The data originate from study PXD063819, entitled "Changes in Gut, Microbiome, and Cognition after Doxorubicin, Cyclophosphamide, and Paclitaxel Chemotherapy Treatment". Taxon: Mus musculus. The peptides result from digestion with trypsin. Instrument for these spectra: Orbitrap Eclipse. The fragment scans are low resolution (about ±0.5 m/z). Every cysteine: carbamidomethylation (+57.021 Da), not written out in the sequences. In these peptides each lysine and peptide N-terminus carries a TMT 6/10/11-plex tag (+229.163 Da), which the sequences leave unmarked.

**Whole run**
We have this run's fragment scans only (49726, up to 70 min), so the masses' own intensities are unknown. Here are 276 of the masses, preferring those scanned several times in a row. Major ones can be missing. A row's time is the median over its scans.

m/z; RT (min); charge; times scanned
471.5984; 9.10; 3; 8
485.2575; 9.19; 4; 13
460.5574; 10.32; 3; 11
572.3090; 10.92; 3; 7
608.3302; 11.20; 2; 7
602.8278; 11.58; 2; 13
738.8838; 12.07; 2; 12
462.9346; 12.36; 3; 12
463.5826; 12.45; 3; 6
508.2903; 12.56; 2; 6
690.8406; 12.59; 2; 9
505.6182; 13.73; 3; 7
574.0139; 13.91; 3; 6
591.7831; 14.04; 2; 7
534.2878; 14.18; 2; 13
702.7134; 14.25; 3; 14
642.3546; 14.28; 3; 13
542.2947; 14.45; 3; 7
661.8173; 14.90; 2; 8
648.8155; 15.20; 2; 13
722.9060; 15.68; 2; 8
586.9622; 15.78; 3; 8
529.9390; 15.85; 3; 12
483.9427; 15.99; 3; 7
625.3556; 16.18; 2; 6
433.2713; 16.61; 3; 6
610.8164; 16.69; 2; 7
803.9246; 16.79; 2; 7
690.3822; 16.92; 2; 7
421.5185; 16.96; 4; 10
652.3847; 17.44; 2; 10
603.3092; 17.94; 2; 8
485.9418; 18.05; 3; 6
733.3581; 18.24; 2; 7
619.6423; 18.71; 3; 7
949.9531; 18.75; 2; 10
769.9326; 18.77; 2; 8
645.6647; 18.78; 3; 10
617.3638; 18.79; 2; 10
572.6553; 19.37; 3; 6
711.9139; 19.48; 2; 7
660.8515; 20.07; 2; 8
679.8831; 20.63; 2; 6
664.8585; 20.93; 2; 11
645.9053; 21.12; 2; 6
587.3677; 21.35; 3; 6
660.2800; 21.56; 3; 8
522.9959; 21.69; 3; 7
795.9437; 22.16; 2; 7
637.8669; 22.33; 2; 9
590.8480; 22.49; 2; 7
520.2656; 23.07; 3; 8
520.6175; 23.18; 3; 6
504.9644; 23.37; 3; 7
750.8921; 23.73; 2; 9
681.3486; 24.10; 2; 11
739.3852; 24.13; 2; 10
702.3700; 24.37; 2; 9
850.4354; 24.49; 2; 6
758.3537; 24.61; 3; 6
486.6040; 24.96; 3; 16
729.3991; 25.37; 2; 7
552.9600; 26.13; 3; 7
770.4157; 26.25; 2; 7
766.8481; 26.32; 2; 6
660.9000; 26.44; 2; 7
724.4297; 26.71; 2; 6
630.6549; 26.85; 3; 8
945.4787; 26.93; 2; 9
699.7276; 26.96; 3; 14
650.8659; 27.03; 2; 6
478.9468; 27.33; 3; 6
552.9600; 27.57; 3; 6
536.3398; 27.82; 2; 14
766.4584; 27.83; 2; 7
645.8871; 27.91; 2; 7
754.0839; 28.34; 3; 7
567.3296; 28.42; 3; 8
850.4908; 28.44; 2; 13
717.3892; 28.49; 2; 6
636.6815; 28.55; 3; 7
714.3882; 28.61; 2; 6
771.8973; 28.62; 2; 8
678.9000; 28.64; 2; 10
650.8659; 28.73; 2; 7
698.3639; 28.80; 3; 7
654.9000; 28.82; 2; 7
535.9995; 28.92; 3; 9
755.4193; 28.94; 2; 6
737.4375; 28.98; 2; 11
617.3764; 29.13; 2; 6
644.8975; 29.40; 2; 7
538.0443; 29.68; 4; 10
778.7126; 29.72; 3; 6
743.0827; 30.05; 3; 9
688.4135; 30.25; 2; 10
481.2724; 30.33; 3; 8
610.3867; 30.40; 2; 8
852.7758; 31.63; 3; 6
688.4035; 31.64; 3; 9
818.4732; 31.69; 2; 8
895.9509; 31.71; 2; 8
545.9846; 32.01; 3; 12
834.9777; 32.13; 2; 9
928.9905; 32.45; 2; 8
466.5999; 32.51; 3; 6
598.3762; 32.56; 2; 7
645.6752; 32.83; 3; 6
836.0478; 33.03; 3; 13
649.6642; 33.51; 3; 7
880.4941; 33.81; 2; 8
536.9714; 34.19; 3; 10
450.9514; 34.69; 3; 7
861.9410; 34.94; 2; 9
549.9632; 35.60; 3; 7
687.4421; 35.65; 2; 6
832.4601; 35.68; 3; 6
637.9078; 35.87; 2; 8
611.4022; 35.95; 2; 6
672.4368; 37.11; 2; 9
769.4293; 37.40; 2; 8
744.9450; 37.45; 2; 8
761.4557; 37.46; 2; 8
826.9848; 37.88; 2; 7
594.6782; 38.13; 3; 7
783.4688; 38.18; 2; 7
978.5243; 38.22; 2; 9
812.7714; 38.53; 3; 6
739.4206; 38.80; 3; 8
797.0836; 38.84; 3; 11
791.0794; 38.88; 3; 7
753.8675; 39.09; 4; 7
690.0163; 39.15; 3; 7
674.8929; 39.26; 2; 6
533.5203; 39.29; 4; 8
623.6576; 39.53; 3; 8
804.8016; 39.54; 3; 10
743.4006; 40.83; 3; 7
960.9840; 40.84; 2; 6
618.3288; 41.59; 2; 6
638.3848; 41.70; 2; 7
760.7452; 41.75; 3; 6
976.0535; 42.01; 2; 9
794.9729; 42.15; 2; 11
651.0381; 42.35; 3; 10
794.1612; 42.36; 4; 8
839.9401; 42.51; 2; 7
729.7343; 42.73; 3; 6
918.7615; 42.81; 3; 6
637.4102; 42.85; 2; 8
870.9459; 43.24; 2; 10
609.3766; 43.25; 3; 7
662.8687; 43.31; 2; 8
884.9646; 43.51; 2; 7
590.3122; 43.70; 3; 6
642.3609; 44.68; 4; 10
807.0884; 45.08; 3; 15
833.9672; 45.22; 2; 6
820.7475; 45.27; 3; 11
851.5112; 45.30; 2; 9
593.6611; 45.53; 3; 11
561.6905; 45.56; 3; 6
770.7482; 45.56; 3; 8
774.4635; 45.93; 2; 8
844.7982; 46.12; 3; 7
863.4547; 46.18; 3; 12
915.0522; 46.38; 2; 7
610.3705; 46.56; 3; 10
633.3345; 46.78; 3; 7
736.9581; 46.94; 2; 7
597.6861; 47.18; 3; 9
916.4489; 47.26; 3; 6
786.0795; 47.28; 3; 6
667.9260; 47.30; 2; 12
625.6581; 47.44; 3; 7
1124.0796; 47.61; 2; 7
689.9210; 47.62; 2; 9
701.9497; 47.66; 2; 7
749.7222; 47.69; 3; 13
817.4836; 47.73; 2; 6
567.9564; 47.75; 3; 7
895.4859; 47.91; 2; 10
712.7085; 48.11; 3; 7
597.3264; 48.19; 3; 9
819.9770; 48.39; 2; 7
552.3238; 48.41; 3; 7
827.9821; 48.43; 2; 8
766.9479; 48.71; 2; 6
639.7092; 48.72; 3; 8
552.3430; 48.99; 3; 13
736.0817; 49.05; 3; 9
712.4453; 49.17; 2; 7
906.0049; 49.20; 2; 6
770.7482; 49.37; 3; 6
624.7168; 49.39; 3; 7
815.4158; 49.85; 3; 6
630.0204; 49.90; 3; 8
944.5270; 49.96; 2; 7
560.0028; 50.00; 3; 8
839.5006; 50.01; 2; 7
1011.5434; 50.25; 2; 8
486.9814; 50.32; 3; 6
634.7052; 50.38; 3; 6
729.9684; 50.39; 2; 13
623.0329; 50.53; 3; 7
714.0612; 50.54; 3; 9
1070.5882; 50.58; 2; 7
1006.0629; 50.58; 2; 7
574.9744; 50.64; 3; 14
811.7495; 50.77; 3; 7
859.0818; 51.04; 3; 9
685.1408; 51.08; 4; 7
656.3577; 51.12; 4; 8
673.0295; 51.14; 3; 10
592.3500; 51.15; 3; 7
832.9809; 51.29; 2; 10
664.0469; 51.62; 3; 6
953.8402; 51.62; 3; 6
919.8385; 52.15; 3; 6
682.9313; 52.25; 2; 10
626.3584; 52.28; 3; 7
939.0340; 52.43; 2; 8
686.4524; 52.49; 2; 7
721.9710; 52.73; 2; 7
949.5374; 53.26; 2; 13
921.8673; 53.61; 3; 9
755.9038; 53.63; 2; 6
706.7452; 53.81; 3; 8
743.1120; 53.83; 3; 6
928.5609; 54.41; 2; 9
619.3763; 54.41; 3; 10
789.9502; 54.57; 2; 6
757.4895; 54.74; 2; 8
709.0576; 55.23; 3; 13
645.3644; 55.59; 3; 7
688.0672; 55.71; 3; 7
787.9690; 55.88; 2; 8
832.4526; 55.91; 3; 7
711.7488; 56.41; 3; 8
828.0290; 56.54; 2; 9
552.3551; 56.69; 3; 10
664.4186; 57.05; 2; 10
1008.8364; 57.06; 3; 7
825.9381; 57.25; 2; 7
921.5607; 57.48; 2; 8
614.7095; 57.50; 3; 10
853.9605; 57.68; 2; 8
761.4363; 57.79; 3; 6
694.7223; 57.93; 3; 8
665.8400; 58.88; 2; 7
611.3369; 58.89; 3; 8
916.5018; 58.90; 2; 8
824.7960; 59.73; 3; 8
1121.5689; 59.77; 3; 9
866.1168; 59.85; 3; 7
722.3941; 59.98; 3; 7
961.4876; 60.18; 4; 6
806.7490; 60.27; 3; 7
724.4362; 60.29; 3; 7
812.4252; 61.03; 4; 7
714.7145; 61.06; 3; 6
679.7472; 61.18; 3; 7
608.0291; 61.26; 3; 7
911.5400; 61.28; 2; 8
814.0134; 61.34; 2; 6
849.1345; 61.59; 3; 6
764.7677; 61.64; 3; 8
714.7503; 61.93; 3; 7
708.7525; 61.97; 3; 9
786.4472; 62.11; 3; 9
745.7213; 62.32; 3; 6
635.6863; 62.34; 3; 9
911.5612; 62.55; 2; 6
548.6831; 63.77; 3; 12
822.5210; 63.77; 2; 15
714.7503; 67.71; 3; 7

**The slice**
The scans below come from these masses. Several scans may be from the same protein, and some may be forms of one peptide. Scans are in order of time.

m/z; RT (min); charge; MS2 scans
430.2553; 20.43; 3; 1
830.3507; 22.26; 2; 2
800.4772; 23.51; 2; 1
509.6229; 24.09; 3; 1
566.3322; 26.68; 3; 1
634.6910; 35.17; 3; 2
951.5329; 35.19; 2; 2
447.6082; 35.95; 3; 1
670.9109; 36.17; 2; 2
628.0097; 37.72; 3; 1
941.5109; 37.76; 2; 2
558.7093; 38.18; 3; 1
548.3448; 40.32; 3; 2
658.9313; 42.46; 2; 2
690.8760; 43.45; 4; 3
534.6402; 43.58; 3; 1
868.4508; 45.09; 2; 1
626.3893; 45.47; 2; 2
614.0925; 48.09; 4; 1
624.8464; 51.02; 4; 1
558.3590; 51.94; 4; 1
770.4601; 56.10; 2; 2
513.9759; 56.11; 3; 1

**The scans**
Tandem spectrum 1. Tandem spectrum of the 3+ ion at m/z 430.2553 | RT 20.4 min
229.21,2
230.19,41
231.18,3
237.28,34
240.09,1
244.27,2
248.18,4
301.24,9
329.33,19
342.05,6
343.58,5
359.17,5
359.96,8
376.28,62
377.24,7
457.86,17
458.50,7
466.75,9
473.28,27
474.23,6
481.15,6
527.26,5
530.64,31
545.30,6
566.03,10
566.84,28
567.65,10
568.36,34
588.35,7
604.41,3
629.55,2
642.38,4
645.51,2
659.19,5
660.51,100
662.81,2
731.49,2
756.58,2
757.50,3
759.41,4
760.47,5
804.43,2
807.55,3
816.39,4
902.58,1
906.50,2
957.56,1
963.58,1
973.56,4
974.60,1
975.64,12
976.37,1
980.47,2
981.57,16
Top candidate: VESDVGPK [0.99]
Annotated peaks:
660.51  b4
376.28  y1
237.28  y2++
530.64  y3
473.28  y2
329.33  b1
301.24  a1
458.50  b2
377.24  y1 M+1
545.30  b3
474.23  y2 M+1
527.26  b3-H2O
642.38  b4-H2O
816.39  b6
759.41  b5
629.55  y4

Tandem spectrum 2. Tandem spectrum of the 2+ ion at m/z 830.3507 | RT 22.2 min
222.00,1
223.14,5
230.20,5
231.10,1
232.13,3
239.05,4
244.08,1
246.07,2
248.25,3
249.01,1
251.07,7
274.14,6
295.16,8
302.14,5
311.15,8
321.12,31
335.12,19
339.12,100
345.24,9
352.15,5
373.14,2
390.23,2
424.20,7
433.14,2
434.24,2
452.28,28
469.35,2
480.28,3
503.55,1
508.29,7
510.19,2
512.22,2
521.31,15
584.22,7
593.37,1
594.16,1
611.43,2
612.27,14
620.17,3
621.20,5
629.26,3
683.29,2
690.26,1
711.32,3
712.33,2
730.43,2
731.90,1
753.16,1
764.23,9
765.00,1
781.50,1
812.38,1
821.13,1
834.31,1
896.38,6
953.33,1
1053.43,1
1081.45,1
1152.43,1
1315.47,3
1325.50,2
Top candidate: DYLCDGQEDCR [0.90]
Annotated peaks:
335.12  y2
764.23  y6
345.24  b1
508.29  b2
896.38  b5
621.20  b3
480.28  a2
1315.47  y10
433.14  y3-NH3

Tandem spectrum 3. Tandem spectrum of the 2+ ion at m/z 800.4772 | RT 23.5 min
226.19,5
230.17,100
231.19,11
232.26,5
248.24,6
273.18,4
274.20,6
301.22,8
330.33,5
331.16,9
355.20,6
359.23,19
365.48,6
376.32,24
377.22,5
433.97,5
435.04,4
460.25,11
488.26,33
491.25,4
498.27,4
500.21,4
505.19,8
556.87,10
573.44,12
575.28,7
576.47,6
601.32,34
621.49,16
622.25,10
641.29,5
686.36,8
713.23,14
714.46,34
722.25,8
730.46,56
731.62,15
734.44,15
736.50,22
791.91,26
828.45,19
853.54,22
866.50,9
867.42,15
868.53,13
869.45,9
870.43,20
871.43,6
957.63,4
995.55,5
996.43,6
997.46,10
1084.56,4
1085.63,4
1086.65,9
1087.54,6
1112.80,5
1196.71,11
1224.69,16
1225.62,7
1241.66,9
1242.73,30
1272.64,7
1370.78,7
Top candidate: EELLRPQEK [0.99]
Annotated peaks:
730.46  y4
601.32  b3
714.46  b4
488.26  b2
376.32  y1
853.54  b5-NH3
870.43  b5
359.23  b1
1224.69  b8
621.49  y8++
731.62  y4 M+1
573.44  a3
1196.71  a8
460.25  a2
556.87  y7++
331.16  a1
1241.66  y8
505.19  y2
1225.62  b8 M+1
871.43  b5 M+1
377.22  y1 M+1
1112.80  y7

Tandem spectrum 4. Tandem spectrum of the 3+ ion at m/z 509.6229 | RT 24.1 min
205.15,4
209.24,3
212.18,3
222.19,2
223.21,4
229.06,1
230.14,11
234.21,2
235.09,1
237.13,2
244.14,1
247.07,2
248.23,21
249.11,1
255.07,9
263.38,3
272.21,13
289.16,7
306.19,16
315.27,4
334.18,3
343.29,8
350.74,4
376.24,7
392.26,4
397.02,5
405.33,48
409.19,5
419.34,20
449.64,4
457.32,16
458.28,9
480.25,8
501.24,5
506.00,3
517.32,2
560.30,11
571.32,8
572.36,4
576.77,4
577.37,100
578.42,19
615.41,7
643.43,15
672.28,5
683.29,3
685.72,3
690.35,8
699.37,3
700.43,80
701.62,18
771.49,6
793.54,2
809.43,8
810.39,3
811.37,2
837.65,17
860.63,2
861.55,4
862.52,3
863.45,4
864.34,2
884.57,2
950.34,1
Top candidate: LNWGHIPAHPR [0.99]
Annotated peaks:
577.37  y5
700.43  b4
405.33  y7-H2O++
419.34  b5++ or b9+++
578.42  y5 M+1
701.62  b4 M+1
457.32  b2
643.43  b3
272.21  y2
560.30  b8++ or y5-NH3
690.35  y6
343.29  b1
480.25  y4
289.16  y5++
615.41  a3
409.19  y3
392.26  y3-NH3
315.27  a1
205.15  y3++
884.57  y8

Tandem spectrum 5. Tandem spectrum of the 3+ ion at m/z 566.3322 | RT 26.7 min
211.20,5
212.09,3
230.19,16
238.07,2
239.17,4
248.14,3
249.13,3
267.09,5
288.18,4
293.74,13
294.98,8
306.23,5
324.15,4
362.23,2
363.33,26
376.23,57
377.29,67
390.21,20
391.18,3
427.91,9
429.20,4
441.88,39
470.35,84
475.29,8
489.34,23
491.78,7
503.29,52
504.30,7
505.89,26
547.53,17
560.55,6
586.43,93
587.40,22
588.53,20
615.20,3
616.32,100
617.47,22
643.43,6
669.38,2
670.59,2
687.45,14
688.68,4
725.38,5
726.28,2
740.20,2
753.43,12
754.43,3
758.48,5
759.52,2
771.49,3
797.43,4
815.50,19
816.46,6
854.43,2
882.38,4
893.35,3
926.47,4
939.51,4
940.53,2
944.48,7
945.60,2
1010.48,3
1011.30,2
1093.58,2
Top candidate: CLIHEGATPIK [0.99]
Annotated peaks:
616.32  b3
586.43  y3
470.35  b6++
377.29  b4++
376.23  y1
503.29  b2
441.88  b5++
505.89  b7++
489.34  y2
617.47  b3 M+1
587.40  y3 M+1
390.21  b1
815.50  y6
547.53  b8-H2O++
687.45  y4
293.74  y3++
753.43  b4
475.29  a2
504.30  b2 M+1
944.48  y7
816.46  y6 M+1
758.48  y5
725.38  a4
939.51  b6
882.38  b5
391.18  b1 M+1
1010.48  b7
754.43  b4 M+1
362.23  a1
945.60  y7 M+1
1093.58  b8-H2O
1011.30  b7 M+1
759.52  y5 M+1
940.53  b6 M+1

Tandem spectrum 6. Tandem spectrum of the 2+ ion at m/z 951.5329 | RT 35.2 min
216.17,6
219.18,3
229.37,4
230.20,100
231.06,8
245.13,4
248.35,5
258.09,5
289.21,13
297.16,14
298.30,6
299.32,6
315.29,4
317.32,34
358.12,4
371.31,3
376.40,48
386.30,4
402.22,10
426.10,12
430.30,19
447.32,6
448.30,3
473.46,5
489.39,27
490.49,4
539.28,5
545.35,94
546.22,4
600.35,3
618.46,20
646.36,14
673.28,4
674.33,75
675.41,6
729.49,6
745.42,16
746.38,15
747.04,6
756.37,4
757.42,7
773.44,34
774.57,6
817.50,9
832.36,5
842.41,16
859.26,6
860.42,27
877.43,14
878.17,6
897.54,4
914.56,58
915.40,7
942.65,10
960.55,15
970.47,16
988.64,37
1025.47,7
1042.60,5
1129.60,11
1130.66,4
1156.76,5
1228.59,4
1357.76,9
Top candidate: SLDEVSQPAQELK [0.99]
Annotated peaks:
545.35  b3
674.33  b4
914.56  y6
376.40  y1
988.64  b7
773.44  b5
317.32  b1
860.42  b6
489.39  y2
618.46  y3
430.30  b2
745.42  a5
842.41  b6-H2O
970.47  b7-H2O
960.55  a7
646.36  a4
289.21  a1
1129.60  y8
402.22  a2
942.65  p-H2O++
817.50  y5
1357.76  y10
915.40  y6 M+1
729.49  y4-NH3
675.41  b4 M+1
774.57  b5 M+1
1042.60  y7
1156.76  b9
756.37  b5-NH3
490.49  y2 M+1
897.54  y6-NH3
1130.66  y8 M+1
546.22  b3 M+1
1228.59  y9
600.35  y3-H2O

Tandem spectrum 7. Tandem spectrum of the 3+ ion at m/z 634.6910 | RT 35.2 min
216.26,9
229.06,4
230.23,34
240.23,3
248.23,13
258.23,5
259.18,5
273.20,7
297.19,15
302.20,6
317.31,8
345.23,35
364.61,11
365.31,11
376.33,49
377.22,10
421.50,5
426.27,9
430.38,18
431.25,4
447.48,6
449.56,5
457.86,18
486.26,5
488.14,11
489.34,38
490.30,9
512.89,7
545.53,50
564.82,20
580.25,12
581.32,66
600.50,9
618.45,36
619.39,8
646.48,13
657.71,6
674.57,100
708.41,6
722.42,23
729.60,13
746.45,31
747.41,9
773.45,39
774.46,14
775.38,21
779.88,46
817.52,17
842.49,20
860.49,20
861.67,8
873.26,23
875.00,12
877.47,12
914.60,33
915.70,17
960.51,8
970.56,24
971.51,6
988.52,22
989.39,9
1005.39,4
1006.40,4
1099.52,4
The same neutral mass as scan 6, in a different charge state and at about the same time. Recurring here: that scan's b5, b6, b7, y1, y2, y3, y5 and y6.
Top candidate: SLDEVSQPAQELK [0.99]
Annotated peaks:
376.33  y1
773.45  b5
489.34  y2
618.45  y3
914.60  y6
746.45  y4
970.56  b7-H2O
988.52  b7
842.49  b6-H2O
860.49  b6
457.86  y6++
430.38  b2
817.52  y5
915.70  y6 M+1
774.46  b5 M+1
377.22  y1 M+1
989.39  b7 M+1
490.30  y2 M+1
747.41  y4 M+1
600.50  y3-H2O
619.39  y3 M+1
317.31  b1
861.67  b6 M+1
273.20  b3++
512.89  y7-H2O++
431.25  b2 M+1

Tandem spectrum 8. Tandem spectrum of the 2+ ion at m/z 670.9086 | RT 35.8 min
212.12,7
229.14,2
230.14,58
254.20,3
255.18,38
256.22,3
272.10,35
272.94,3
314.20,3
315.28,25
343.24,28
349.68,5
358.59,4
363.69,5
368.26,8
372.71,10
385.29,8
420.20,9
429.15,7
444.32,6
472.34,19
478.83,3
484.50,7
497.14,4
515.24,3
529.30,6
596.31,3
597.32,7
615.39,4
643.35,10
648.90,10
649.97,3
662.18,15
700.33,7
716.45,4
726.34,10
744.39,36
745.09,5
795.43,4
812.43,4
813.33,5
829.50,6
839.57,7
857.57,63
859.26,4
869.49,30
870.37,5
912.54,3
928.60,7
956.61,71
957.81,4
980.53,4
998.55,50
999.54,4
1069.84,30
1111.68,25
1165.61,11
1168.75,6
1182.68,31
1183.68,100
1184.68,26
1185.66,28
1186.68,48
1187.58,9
Top candidate: IEGNTLVIPR [0.99]
Annotated peaks:
956.61  b7
857.57  b6
998.55  y9
255.18  y2-NH3
744.39  b5
272.10  y2
869.49  y8
343.24  b1
315.28  a1
472.34  b2
662.18  p-H2O++
643.35  b4
726.34  b5-H2O
368.26  y3-NH3
385.29  y3
597.32  y5
928.60  a7
839.57  b6-H2O
829.50  a6
444.32  a2
529.30  b3
870.37  y8 M+1
349.68  y6++
716.45  a5
795.43  y7-NH3
812.43  y7
615.39  a4
980.53  y9-H2O
999.54  y9 M+1
254.20  y2-H2O

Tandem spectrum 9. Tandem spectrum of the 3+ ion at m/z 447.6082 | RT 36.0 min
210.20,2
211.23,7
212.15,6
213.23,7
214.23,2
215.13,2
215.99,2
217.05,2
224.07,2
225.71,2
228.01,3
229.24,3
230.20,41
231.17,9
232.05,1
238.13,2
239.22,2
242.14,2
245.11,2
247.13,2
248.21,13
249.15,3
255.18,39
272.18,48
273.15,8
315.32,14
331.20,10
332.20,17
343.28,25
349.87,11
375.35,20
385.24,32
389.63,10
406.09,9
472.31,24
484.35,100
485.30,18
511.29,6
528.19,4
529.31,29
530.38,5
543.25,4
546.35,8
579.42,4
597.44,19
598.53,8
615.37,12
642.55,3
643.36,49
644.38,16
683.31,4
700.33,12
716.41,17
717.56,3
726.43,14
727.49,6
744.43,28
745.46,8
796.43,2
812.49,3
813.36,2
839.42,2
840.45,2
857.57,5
Same neutral mass as scan 8, at another charge and at about the same time. Shared peaks include that scan's b4, b5, b6, y2, y3, y5, y6++ and y7.
Top candidate: IEGNTLVIPR [0.99]
Annotated peaks:
484.35  y4
643.36  b4
272.18  y2
255.18  y2-NH3
385.24  y3
529.31  b3
744.43  b5
343.28  b1
472.31  b2
597.44  y5
485.30  y4 M+1
644.38  b4 M+1
726.43  b5-H2O
315.32  a1
615.37  a4
349.87  y6++
745.46  b5 M+1
598.53  y5 M+1
727.49  b5-H2O M+1
511.29  b3-H2O
857.57  b6
530.38  b3 M+1
812.49  y7
840.45  b6-NH3
813.36  y7 M+1

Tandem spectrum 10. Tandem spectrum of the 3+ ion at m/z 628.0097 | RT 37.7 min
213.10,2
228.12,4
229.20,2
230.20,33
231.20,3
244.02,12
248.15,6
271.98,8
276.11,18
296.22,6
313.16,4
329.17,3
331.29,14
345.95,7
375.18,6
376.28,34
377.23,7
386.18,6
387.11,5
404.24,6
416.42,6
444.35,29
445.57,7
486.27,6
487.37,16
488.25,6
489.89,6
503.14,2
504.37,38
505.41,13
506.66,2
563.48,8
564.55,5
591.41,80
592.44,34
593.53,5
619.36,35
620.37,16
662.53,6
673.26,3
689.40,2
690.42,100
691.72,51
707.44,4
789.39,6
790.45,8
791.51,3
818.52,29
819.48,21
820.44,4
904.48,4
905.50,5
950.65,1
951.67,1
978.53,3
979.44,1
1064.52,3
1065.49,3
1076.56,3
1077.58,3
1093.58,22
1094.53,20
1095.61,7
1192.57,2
Top candidate: TLFVQCDVADQK [0.99]
Annotated peaks:
690.42  y4 or b4
591.41  b3
504.37  y2
619.36  y3
376.28  y1
592.44  b3 M+1
818.52  b5
444.35  b2
1093.58  b7
487.37  y2-NH3
620.37  y3 M+1
331.29  b1
505.41  y2 M+1
563.48  a3
790.45  a5
377.23  y1 M+1
489.89  b6++
789.39  y5
488.25  y2-NH3 M+1
416.42  a2
904.48  y6
1064.52  y7
1076.56  b7-NH3
978.53  b6
1065.49  y7 M+1
1077.58  b7-NH3 M+1
979.44  b6 M+1

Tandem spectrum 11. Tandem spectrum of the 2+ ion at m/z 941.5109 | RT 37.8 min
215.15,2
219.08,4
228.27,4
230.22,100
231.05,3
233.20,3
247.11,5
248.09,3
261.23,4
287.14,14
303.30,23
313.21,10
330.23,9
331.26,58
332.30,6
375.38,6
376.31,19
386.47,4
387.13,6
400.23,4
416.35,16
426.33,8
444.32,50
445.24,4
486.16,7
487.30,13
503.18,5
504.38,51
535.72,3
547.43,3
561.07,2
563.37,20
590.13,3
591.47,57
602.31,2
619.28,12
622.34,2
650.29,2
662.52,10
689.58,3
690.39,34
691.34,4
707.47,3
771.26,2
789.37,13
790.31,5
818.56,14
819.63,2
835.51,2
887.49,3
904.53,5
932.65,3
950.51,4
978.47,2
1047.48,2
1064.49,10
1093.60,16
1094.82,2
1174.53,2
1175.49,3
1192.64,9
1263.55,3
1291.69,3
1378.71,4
Same neutral mass as scan 10, at another charge and at about the same time. Recurring here: scan 10's b6, b7, y1, y2, y3, y5, y6 and y7.
Top candidate: TLFVQCDVADQK [0.99]
Annotated peaks:
331.26  b1
591.47  b3
504.38  y2
444.32  b2
690.39  y4
303.30  a1
563.37  a3
376.31  y1
416.35  a2
1093.60  b7
818.56  b5
789.37  y5
487.30  y2-NH3
619.28  y3
662.52  a4
1064.49  y7
1192.64  y8 or b8
426.33  b2-H2O
904.53  y6
790.31  y5 M+1
445.24  b2 M+1
1378.71  b10
950.51  a6
691.34  y4 M+1
1263.55  b9
1291.69  y9
887.49  y6-NH3
932.65  p-H2O++
978.47  b6
1047.48  y7-NH3
819.63  b5 M+1
602.31  y3-NH3

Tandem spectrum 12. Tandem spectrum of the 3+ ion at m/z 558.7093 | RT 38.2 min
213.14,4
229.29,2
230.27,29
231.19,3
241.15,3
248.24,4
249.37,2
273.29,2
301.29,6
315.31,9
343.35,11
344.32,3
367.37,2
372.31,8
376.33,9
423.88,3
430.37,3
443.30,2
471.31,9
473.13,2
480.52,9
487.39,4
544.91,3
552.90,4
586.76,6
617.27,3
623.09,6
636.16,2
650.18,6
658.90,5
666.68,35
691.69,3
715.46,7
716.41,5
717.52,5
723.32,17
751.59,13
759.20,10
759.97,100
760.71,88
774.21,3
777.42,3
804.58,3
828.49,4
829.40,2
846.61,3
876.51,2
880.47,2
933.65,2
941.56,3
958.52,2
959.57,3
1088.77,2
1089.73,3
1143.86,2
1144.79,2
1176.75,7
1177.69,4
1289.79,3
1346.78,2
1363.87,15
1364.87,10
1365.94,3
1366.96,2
Top candidate: ISGVELLKK [0.99]
Annotated peaks:
666.68  y8++
343.35  b1
376.33  y1
480.52  y4++
471.31  b7++
315.31  a1
715.46  b5
650.18  b8++
623.09  y7++
828.49  b6
552.90  p-H2O+++
487.39  b3
430.37  b2
423.88  y3++
544.91  y5++
846.61  y3
941.56  b7
959.57  y4
367.37  y2++
1088.77  y5
829.40  b6 M+1

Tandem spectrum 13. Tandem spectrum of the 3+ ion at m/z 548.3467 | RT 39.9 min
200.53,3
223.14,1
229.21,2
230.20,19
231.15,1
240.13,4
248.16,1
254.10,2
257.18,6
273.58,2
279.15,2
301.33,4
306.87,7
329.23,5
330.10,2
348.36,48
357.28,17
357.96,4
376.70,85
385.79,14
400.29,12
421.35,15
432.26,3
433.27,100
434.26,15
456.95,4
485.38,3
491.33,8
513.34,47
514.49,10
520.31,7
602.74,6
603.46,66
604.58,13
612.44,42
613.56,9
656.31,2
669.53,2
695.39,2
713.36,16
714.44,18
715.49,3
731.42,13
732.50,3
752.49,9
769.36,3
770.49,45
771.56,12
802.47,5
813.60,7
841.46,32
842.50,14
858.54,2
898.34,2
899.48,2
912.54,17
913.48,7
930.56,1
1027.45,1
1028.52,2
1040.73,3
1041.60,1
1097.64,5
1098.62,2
Top candidate: VALVTGAAQGIGK [0.99]
Annotated peaks:
433.27  y2
376.70  b6-H2O++
603.46  y4
513.34  b3
770.49  b6
612.44  b4
841.46  b7
714.44  y5-NH3
912.54  b8
357.28  b5++ or y5-H2O++
713.36  b5 or y5-H2O
434.26  y2 M+1
421.35  b7++
385.79  b6++
842.50  b7 M+1
604.58  y4 M+1
731.42  y5
400.29  b2
771.56  b6 M+1
514.49  b3 M+1
613.56  b4 M+1
752.49  b6-H2O
1097.64  b10
329.23  b1
802.47  y6
301.33  a1
1040.73  b9
485.38  a3
732.50  y5 M+1
715.49  y5-NH3 M+1
695.39  b5-H2O
273.58  y3++
1098.62  b10 M+1
1041.60  b9 M+1
930.56  y8

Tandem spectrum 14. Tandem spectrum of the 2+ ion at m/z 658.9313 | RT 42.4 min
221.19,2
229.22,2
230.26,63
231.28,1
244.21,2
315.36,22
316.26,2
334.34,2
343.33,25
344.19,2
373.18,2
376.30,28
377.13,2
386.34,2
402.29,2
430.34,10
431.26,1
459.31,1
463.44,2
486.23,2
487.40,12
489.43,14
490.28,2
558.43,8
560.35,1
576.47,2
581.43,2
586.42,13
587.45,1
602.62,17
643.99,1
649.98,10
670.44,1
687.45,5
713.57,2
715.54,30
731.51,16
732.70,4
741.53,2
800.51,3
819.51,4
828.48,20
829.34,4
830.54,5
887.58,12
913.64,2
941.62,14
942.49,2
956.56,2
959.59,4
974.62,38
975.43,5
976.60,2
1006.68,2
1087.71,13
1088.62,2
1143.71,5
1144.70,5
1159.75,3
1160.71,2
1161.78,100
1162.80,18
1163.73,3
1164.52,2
Compared with scan 12, this peptide measures about 357.26 Da lighter. The peaks in common include that scan's b1, b2, b3, b5, b6, b7 and y1. Shifted by that mass: that scan's y3 to 489.43 (y2 here), y4 to 602.62 (y3 here), y5 to 731.51 (y4 here).
Top candidate: ISGVELLK [0.99]
Annotated peaks:
974.62  y7
715.54  b5
376.30  y1
343.33  b1
315.36  a1
828.48  b6
602.62  y3
731.51  y4
489.43  y2
941.62  b7
586.42  b4
487.40  b3
887.58  y6
430.34  b2
649.98  p-H2O++
558.43  a4
975.43  y7 M+1
687.45  a5
830.54  y5
732.70  y4 M+1
829.34  b6 M+1
800.51  a6
942.49  b7 M+1
913.64  a7
956.56  y7-H2O
377.13  y1 M+1
402.29  a2
490.28  y2 M+1
459.31  a3
431.26  b2 M+1
587.45  b4 M+1

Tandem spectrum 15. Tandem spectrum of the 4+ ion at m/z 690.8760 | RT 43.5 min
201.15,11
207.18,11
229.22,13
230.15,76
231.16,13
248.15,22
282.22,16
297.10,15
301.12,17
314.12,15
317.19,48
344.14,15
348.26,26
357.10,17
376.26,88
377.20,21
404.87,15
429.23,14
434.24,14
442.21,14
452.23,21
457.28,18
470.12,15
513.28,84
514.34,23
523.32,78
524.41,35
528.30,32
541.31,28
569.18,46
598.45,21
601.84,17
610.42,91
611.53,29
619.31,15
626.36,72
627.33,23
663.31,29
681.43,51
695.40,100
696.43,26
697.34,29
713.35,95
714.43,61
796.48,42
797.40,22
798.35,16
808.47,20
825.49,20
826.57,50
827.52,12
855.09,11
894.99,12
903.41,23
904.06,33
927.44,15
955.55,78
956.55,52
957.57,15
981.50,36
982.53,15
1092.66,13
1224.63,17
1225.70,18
Top candidate: SPVISIEPPSSTVQQGQDASFK [0.99]
Annotated peaks:
695.40  b5-H2O
713.35  b5 or b12++
610.42  y3
376.26  y1
513.28  b3
523.32  y2
955.55  b7
626.36  b4
956.55  b7 M+1
681.43  y4
826.57  b14++ or b6
317.19  b1
796.48  y5
981.50  y7
524.41  y2 M+1
611.53  y3 M+1
696.43  b5-H2O M+1
514.34  b3 M+1
903.41  y15++
627.33  b4 M+1
797.40  y5 M+1
377.20  y1 M+1
808.47  b6-H2O
619.31  y9++ or b10++
982.53  y7 M+1
855.09  y14++

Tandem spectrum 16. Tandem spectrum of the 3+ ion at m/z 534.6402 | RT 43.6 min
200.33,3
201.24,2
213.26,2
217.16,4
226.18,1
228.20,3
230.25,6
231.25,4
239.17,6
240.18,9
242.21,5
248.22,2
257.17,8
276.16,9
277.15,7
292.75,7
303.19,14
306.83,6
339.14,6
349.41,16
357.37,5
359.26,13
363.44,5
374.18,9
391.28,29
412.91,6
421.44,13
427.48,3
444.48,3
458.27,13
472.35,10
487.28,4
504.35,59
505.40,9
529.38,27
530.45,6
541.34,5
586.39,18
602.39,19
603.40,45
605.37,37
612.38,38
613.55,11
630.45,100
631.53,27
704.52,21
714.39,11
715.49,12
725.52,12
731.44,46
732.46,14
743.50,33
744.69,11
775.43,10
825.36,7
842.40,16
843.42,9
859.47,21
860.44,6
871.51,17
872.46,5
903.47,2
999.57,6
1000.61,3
Top candidate: ELGTIQQVISER [0.99]
Annotated peaks:
630.45  b4
504.35  y4
731.44  y6
603.40  y5
612.38  b4-H2O
743.50  b5
391.28  y3
631.53  b4 M+1
529.38  b3
859.47  y7
602.39  a4
586.39  y5-NH3
871.51  b6
732.46  y6 M+1
421.44  y7-H2O++
359.26  b1
725.52  b5-H2O
715.49  a5
714.39  b11++ or y6-NH3
744.69  b5 M+1
613.55  b4-H2O M+1
472.35  b2
505.40  y4 M+1
374.18  y3-NH3
860.44  y7 M+1
999.57  b7
530.45  b3 M+1
872.46  b6 M+1
357.37  y6-H2O++
427.48  b6-H2O++
1000.61  b7 M+1

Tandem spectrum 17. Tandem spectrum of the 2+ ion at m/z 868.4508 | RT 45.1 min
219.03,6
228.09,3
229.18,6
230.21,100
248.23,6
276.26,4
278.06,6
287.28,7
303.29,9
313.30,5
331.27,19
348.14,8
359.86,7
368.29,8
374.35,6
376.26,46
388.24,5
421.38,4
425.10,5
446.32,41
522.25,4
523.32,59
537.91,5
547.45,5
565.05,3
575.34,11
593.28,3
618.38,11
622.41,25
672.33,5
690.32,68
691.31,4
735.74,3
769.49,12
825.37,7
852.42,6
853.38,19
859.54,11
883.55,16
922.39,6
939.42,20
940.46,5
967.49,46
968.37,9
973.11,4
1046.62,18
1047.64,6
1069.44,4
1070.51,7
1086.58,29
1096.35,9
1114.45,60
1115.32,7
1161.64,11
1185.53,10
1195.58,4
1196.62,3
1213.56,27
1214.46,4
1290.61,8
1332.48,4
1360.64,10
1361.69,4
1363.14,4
Top candidate: TDEDYNFVFK [0.99]
Annotated peaks:
690.32  b4
1114.45  b7
523.32  y2
376.26  y1
967.49  b6
446.32  b2
1086.58  a7
1213.56  b8
622.41  y3
939.42  a6
331.27  b1
853.38  b5
1046.62  y6
883.55  y5
769.49  y4
859.54  p-H2O++
575.34  b3
1161.64  y7
1360.64  b9
1185.53  a8
968.37  b6 M+1
1096.35  b7-H2O
303.29  a1
1290.61  y8
825.37  a5
1115.32  b7 M+1
1047.64  y6 M+1
547.45  a3
672.33  b4-H2O
691.31  b4 M+1
1214.46  b8 M+1
1361.69  b9 M+1
1195.58  b8-H2O

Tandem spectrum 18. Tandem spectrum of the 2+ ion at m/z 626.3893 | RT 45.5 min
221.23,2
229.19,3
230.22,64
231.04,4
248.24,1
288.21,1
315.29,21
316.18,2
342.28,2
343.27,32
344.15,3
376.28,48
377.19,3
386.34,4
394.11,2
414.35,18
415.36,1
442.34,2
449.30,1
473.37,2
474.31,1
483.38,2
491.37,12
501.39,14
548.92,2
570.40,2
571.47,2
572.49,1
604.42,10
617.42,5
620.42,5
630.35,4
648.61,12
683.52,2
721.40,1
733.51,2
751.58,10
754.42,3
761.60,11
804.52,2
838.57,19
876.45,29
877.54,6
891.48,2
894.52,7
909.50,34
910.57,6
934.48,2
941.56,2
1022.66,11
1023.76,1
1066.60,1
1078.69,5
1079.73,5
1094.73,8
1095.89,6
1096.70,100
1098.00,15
Top candidate: IASFLDK [0.99]
Annotated peaks:
376.28  y1
909.50  y6
343.27  b1
876.45  b6
315.29  a1
838.57  y5
414.35  b2
501.39  b3
648.61  b4
491.37  y2
761.60  b5
604.42  y3
751.58  y4
910.57  y6 M+1
877.54  b6 M+1
620.42  a4
617.42  p-H2O++
630.35  b4-H2O
386.34  a2
377.19  y1 M+1
415.36  b2 M+1

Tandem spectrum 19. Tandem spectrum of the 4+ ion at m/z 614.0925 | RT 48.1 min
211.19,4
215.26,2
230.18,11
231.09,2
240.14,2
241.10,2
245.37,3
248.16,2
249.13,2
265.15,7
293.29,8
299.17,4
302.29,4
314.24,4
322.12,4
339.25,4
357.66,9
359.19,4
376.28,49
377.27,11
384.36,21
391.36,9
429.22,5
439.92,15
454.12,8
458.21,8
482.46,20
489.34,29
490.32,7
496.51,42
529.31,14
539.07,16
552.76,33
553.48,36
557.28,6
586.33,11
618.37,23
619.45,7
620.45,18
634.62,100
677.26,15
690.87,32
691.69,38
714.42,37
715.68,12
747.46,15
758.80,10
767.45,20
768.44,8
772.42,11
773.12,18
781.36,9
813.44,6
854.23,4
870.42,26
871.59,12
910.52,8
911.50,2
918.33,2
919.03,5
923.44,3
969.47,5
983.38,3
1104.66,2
Top candidate: REEHPLLYLYYEELK [0.99]
Annotated peaks:
634.62  b8++
376.28  y1
496.51  b6++
552.76  b7++
690.87  b9++
489.34  y2
618.37  y3
747.46  y4
439.92  b5++
772.42  b10++
377.27  y1 M+1
781.36  b4
391.36  b4++
910.52  y5
490.32  y2 M+1
619.45  y3 M+1
854.23  b11++
359.19  y1-NH3
245.37  y2++
911.50  y5 M+1
1104.66  b7

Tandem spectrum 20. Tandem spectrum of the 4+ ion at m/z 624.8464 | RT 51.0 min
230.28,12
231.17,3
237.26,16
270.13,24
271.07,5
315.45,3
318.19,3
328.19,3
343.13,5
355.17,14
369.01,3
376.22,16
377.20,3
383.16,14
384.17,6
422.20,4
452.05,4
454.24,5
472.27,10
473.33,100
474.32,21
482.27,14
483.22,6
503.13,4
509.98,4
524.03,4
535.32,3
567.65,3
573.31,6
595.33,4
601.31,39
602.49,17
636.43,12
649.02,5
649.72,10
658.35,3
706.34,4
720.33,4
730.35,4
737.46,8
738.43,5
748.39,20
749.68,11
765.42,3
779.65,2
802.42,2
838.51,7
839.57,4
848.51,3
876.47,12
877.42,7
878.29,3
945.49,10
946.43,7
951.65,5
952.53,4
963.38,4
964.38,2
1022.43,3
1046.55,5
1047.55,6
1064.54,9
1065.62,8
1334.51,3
Top candidate: IEEFQSTPGDIVITTYPK [0.99]
Annotated peaks:
473.33  y2
601.31  b3
474.32  y2 M+1
748.39  b4
602.49  b3 M+1
376.22  y1
237.26  y2++
482.27  b6++
876.47  b5
636.43  y3
472.27  b2
945.49  b6-H2O
1064.54  b7
737.46  y4
877.42  b5 M+1
838.51  y5
573.31  a3
1047.55  b7-NH3
454.24  b2-H2O
343.13  b1
951.65  y6
1046.55  b7-H2O
738.43  y4 M+1
963.38  b6
839.57  y5 M+1
952.53  y6 M+1
730.35  b4-H2O
658.35  b10-H2O++
377.20  y1 M+1
848.51  a5
964.38  b6 M+1

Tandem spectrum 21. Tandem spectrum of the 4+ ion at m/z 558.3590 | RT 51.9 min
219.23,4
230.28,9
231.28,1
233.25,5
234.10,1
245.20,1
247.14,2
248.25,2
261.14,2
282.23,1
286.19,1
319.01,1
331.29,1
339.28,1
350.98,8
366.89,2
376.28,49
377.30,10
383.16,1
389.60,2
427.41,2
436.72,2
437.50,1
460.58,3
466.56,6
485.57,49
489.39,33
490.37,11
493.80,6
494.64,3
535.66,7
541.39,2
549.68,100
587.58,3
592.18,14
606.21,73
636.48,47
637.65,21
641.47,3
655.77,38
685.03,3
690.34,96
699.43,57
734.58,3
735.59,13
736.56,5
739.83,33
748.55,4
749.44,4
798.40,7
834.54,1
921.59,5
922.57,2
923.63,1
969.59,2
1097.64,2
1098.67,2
Top candidate: KIPGDQIVSVVFIK [0.99]
Annotated peaks:
549.68  b6++
606.21  b7++
699.43  b9++
485.57  b5++
376.28  y1
636.48  y3
655.77  b8++
489.39  y2
637.65  y3 M+1
735.59  y4
490.37  y2 M+1
377.30  y1 M+1
350.98  b2++
736.56  y4 M+1
921.59  y6
748.55  b10++
587.58  b1
922.57  y6 M+1
969.59  b5
1097.64  b6
1098.67  b6 M+1

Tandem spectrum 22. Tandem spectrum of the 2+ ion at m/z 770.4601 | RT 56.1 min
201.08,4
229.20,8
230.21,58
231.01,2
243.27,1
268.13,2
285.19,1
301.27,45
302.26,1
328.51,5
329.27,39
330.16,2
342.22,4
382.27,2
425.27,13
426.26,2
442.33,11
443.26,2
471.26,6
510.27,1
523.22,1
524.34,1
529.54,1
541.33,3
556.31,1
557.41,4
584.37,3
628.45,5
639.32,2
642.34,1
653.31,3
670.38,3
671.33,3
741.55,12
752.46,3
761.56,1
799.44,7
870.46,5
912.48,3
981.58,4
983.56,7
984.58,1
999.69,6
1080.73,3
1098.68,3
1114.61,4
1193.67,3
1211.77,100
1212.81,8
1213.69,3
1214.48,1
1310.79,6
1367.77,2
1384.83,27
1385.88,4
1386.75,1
Top candidate: VPMLELSVPGIR [0.99]
Annotated peaks:
1211.77  y11
301.27  a1
329.27  b1
425.27  y4-NH3
741.55  y7
442.33  y4
1212.81  y11 M+1
983.56  y9
799.44  b5
999.69  b7
628.45  y6
870.46  y8
981.58  b7-H2O
1114.61  y10
557.41  b3
1080.73  b8-H2O
541.33  y5
670.38  b4
1193.67  y11-H2O
1098.68  b8
912.48  b6
443.26  y4 M+1
984.58  y9 M+1

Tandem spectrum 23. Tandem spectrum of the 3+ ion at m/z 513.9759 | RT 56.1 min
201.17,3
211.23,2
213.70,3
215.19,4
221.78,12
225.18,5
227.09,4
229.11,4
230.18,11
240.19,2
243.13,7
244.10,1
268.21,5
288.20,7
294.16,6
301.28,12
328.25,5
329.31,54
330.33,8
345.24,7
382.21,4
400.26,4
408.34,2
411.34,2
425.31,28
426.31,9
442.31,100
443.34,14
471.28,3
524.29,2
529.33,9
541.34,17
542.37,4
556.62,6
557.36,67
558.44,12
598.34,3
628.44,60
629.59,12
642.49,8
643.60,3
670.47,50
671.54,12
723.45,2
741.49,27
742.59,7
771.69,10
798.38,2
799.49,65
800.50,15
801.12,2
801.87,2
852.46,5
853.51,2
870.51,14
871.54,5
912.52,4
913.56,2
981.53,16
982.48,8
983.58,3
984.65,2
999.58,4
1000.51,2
The same neutral mass as scan 22, in a different charge state and at about the same time. Recurring here: scan 22's b5, b6, b7, y4, y5, y6, y7 and y8.
Top candidate: VPMLELSVPGIR [0.99]
Annotated peaks:
442.31  y4
557.36  b3
799.49  b5
628.44  y6
329.31  b1
670.47  b4
425.31  y4-NH3
741.49  y7
541.34  y5
981.53  b7-H2O
800.50  b5 M+1
870.51  y8
443.34  y4 M+1
301.28  a1
558.44  b3 M+1
629.59  y6 M+1
221.78  y4++
671.54  b4 M+1
529.33  a3
642.49  a4
982.48  b7-H2O M+1
742.59  y7 M+1
288.20  y2
345.24  y3
328.25  y3-NH3
871.54  y8 M+1
542.37  y5 M+1
999.58  b7
912.52  b6
913.56  b6 M+1
1000.51  b7 M+1

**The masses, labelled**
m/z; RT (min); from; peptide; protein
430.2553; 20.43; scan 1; VESDVGPK; a variant or close relative of Hspg2
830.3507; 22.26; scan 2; DYLCDGQEDCR; Hspg2
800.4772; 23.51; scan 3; EELLRPQEK; Nherf1
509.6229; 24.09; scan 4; LNWGHIPAHPR; Hspg2
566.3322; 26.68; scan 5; CLIHEGATPIK; a variant or close relative of Hspg2
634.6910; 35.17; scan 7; SLDEVSQPAQELK; Col6a3
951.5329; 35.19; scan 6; SLDEVSQPAQELK; Col6a3
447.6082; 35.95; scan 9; IEGNTLVIPR; Hspg2
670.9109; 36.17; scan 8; IEGNTLVIPR; Hspg2
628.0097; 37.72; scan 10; TLFVQCDVADQK; Hpgd
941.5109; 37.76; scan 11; TLFVQCDVADQK; Hpgd
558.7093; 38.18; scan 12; ISGVELLKK; Sult1b1
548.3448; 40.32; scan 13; VALVTGAAQGIGK; Hpgd
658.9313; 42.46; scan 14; ISGVELLK; Sult1b1
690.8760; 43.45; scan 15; SPVISIEPPSSTVQQGQDASFK; Hspg2
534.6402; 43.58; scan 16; ELGTIQQVISER; Col6a3
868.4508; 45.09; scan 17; TDEDYNFVFK; Rab25
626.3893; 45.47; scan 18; IASFLDK; Sult1b1
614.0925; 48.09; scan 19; REEHPLLYLYYEELK; Sult1b1
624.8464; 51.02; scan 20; IEEFQSTPGDIVITTYPK; Sult1b1
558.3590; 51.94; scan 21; KIPGDQIVSVVFIK; Hspg2
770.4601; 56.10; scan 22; VPMLELSVPGIR; Sult1b1
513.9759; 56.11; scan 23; VPMLELSVPGIR; Sult1b1

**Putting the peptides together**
- Scans 1, 2, 4, 5, 8, 9, 15 and 21: 7 peptides of Basement membrane-specific heparan sulfate proteoglycan core protein (Hspg2, Q05793) or of its close relatives.
- Scans 6, 7 and 16: 2 peptides of Collagen, type VI, alpha 3 (Col6a3, J3QQ16). These scans cover residues 153-165 and 583-594 of its 2677 residues.
- Scans 10, 11 and 13: 2 peptides of 15-hydroxyprostaglandin dehydrogenase [NAD(+)] (Hpgd, Q8VCC1). These scans cover residues 7-19 and 58-69 of its 269 residues.
- Scans 12, 14, 18, 19, 20, 22 and 23: 6 peptides of Sulfotransferase 1B1 (Sult1b1, Q9QWG7). These scans cover residues 31-48, 79-99, 184-198 and 208-214 of its 299 residues.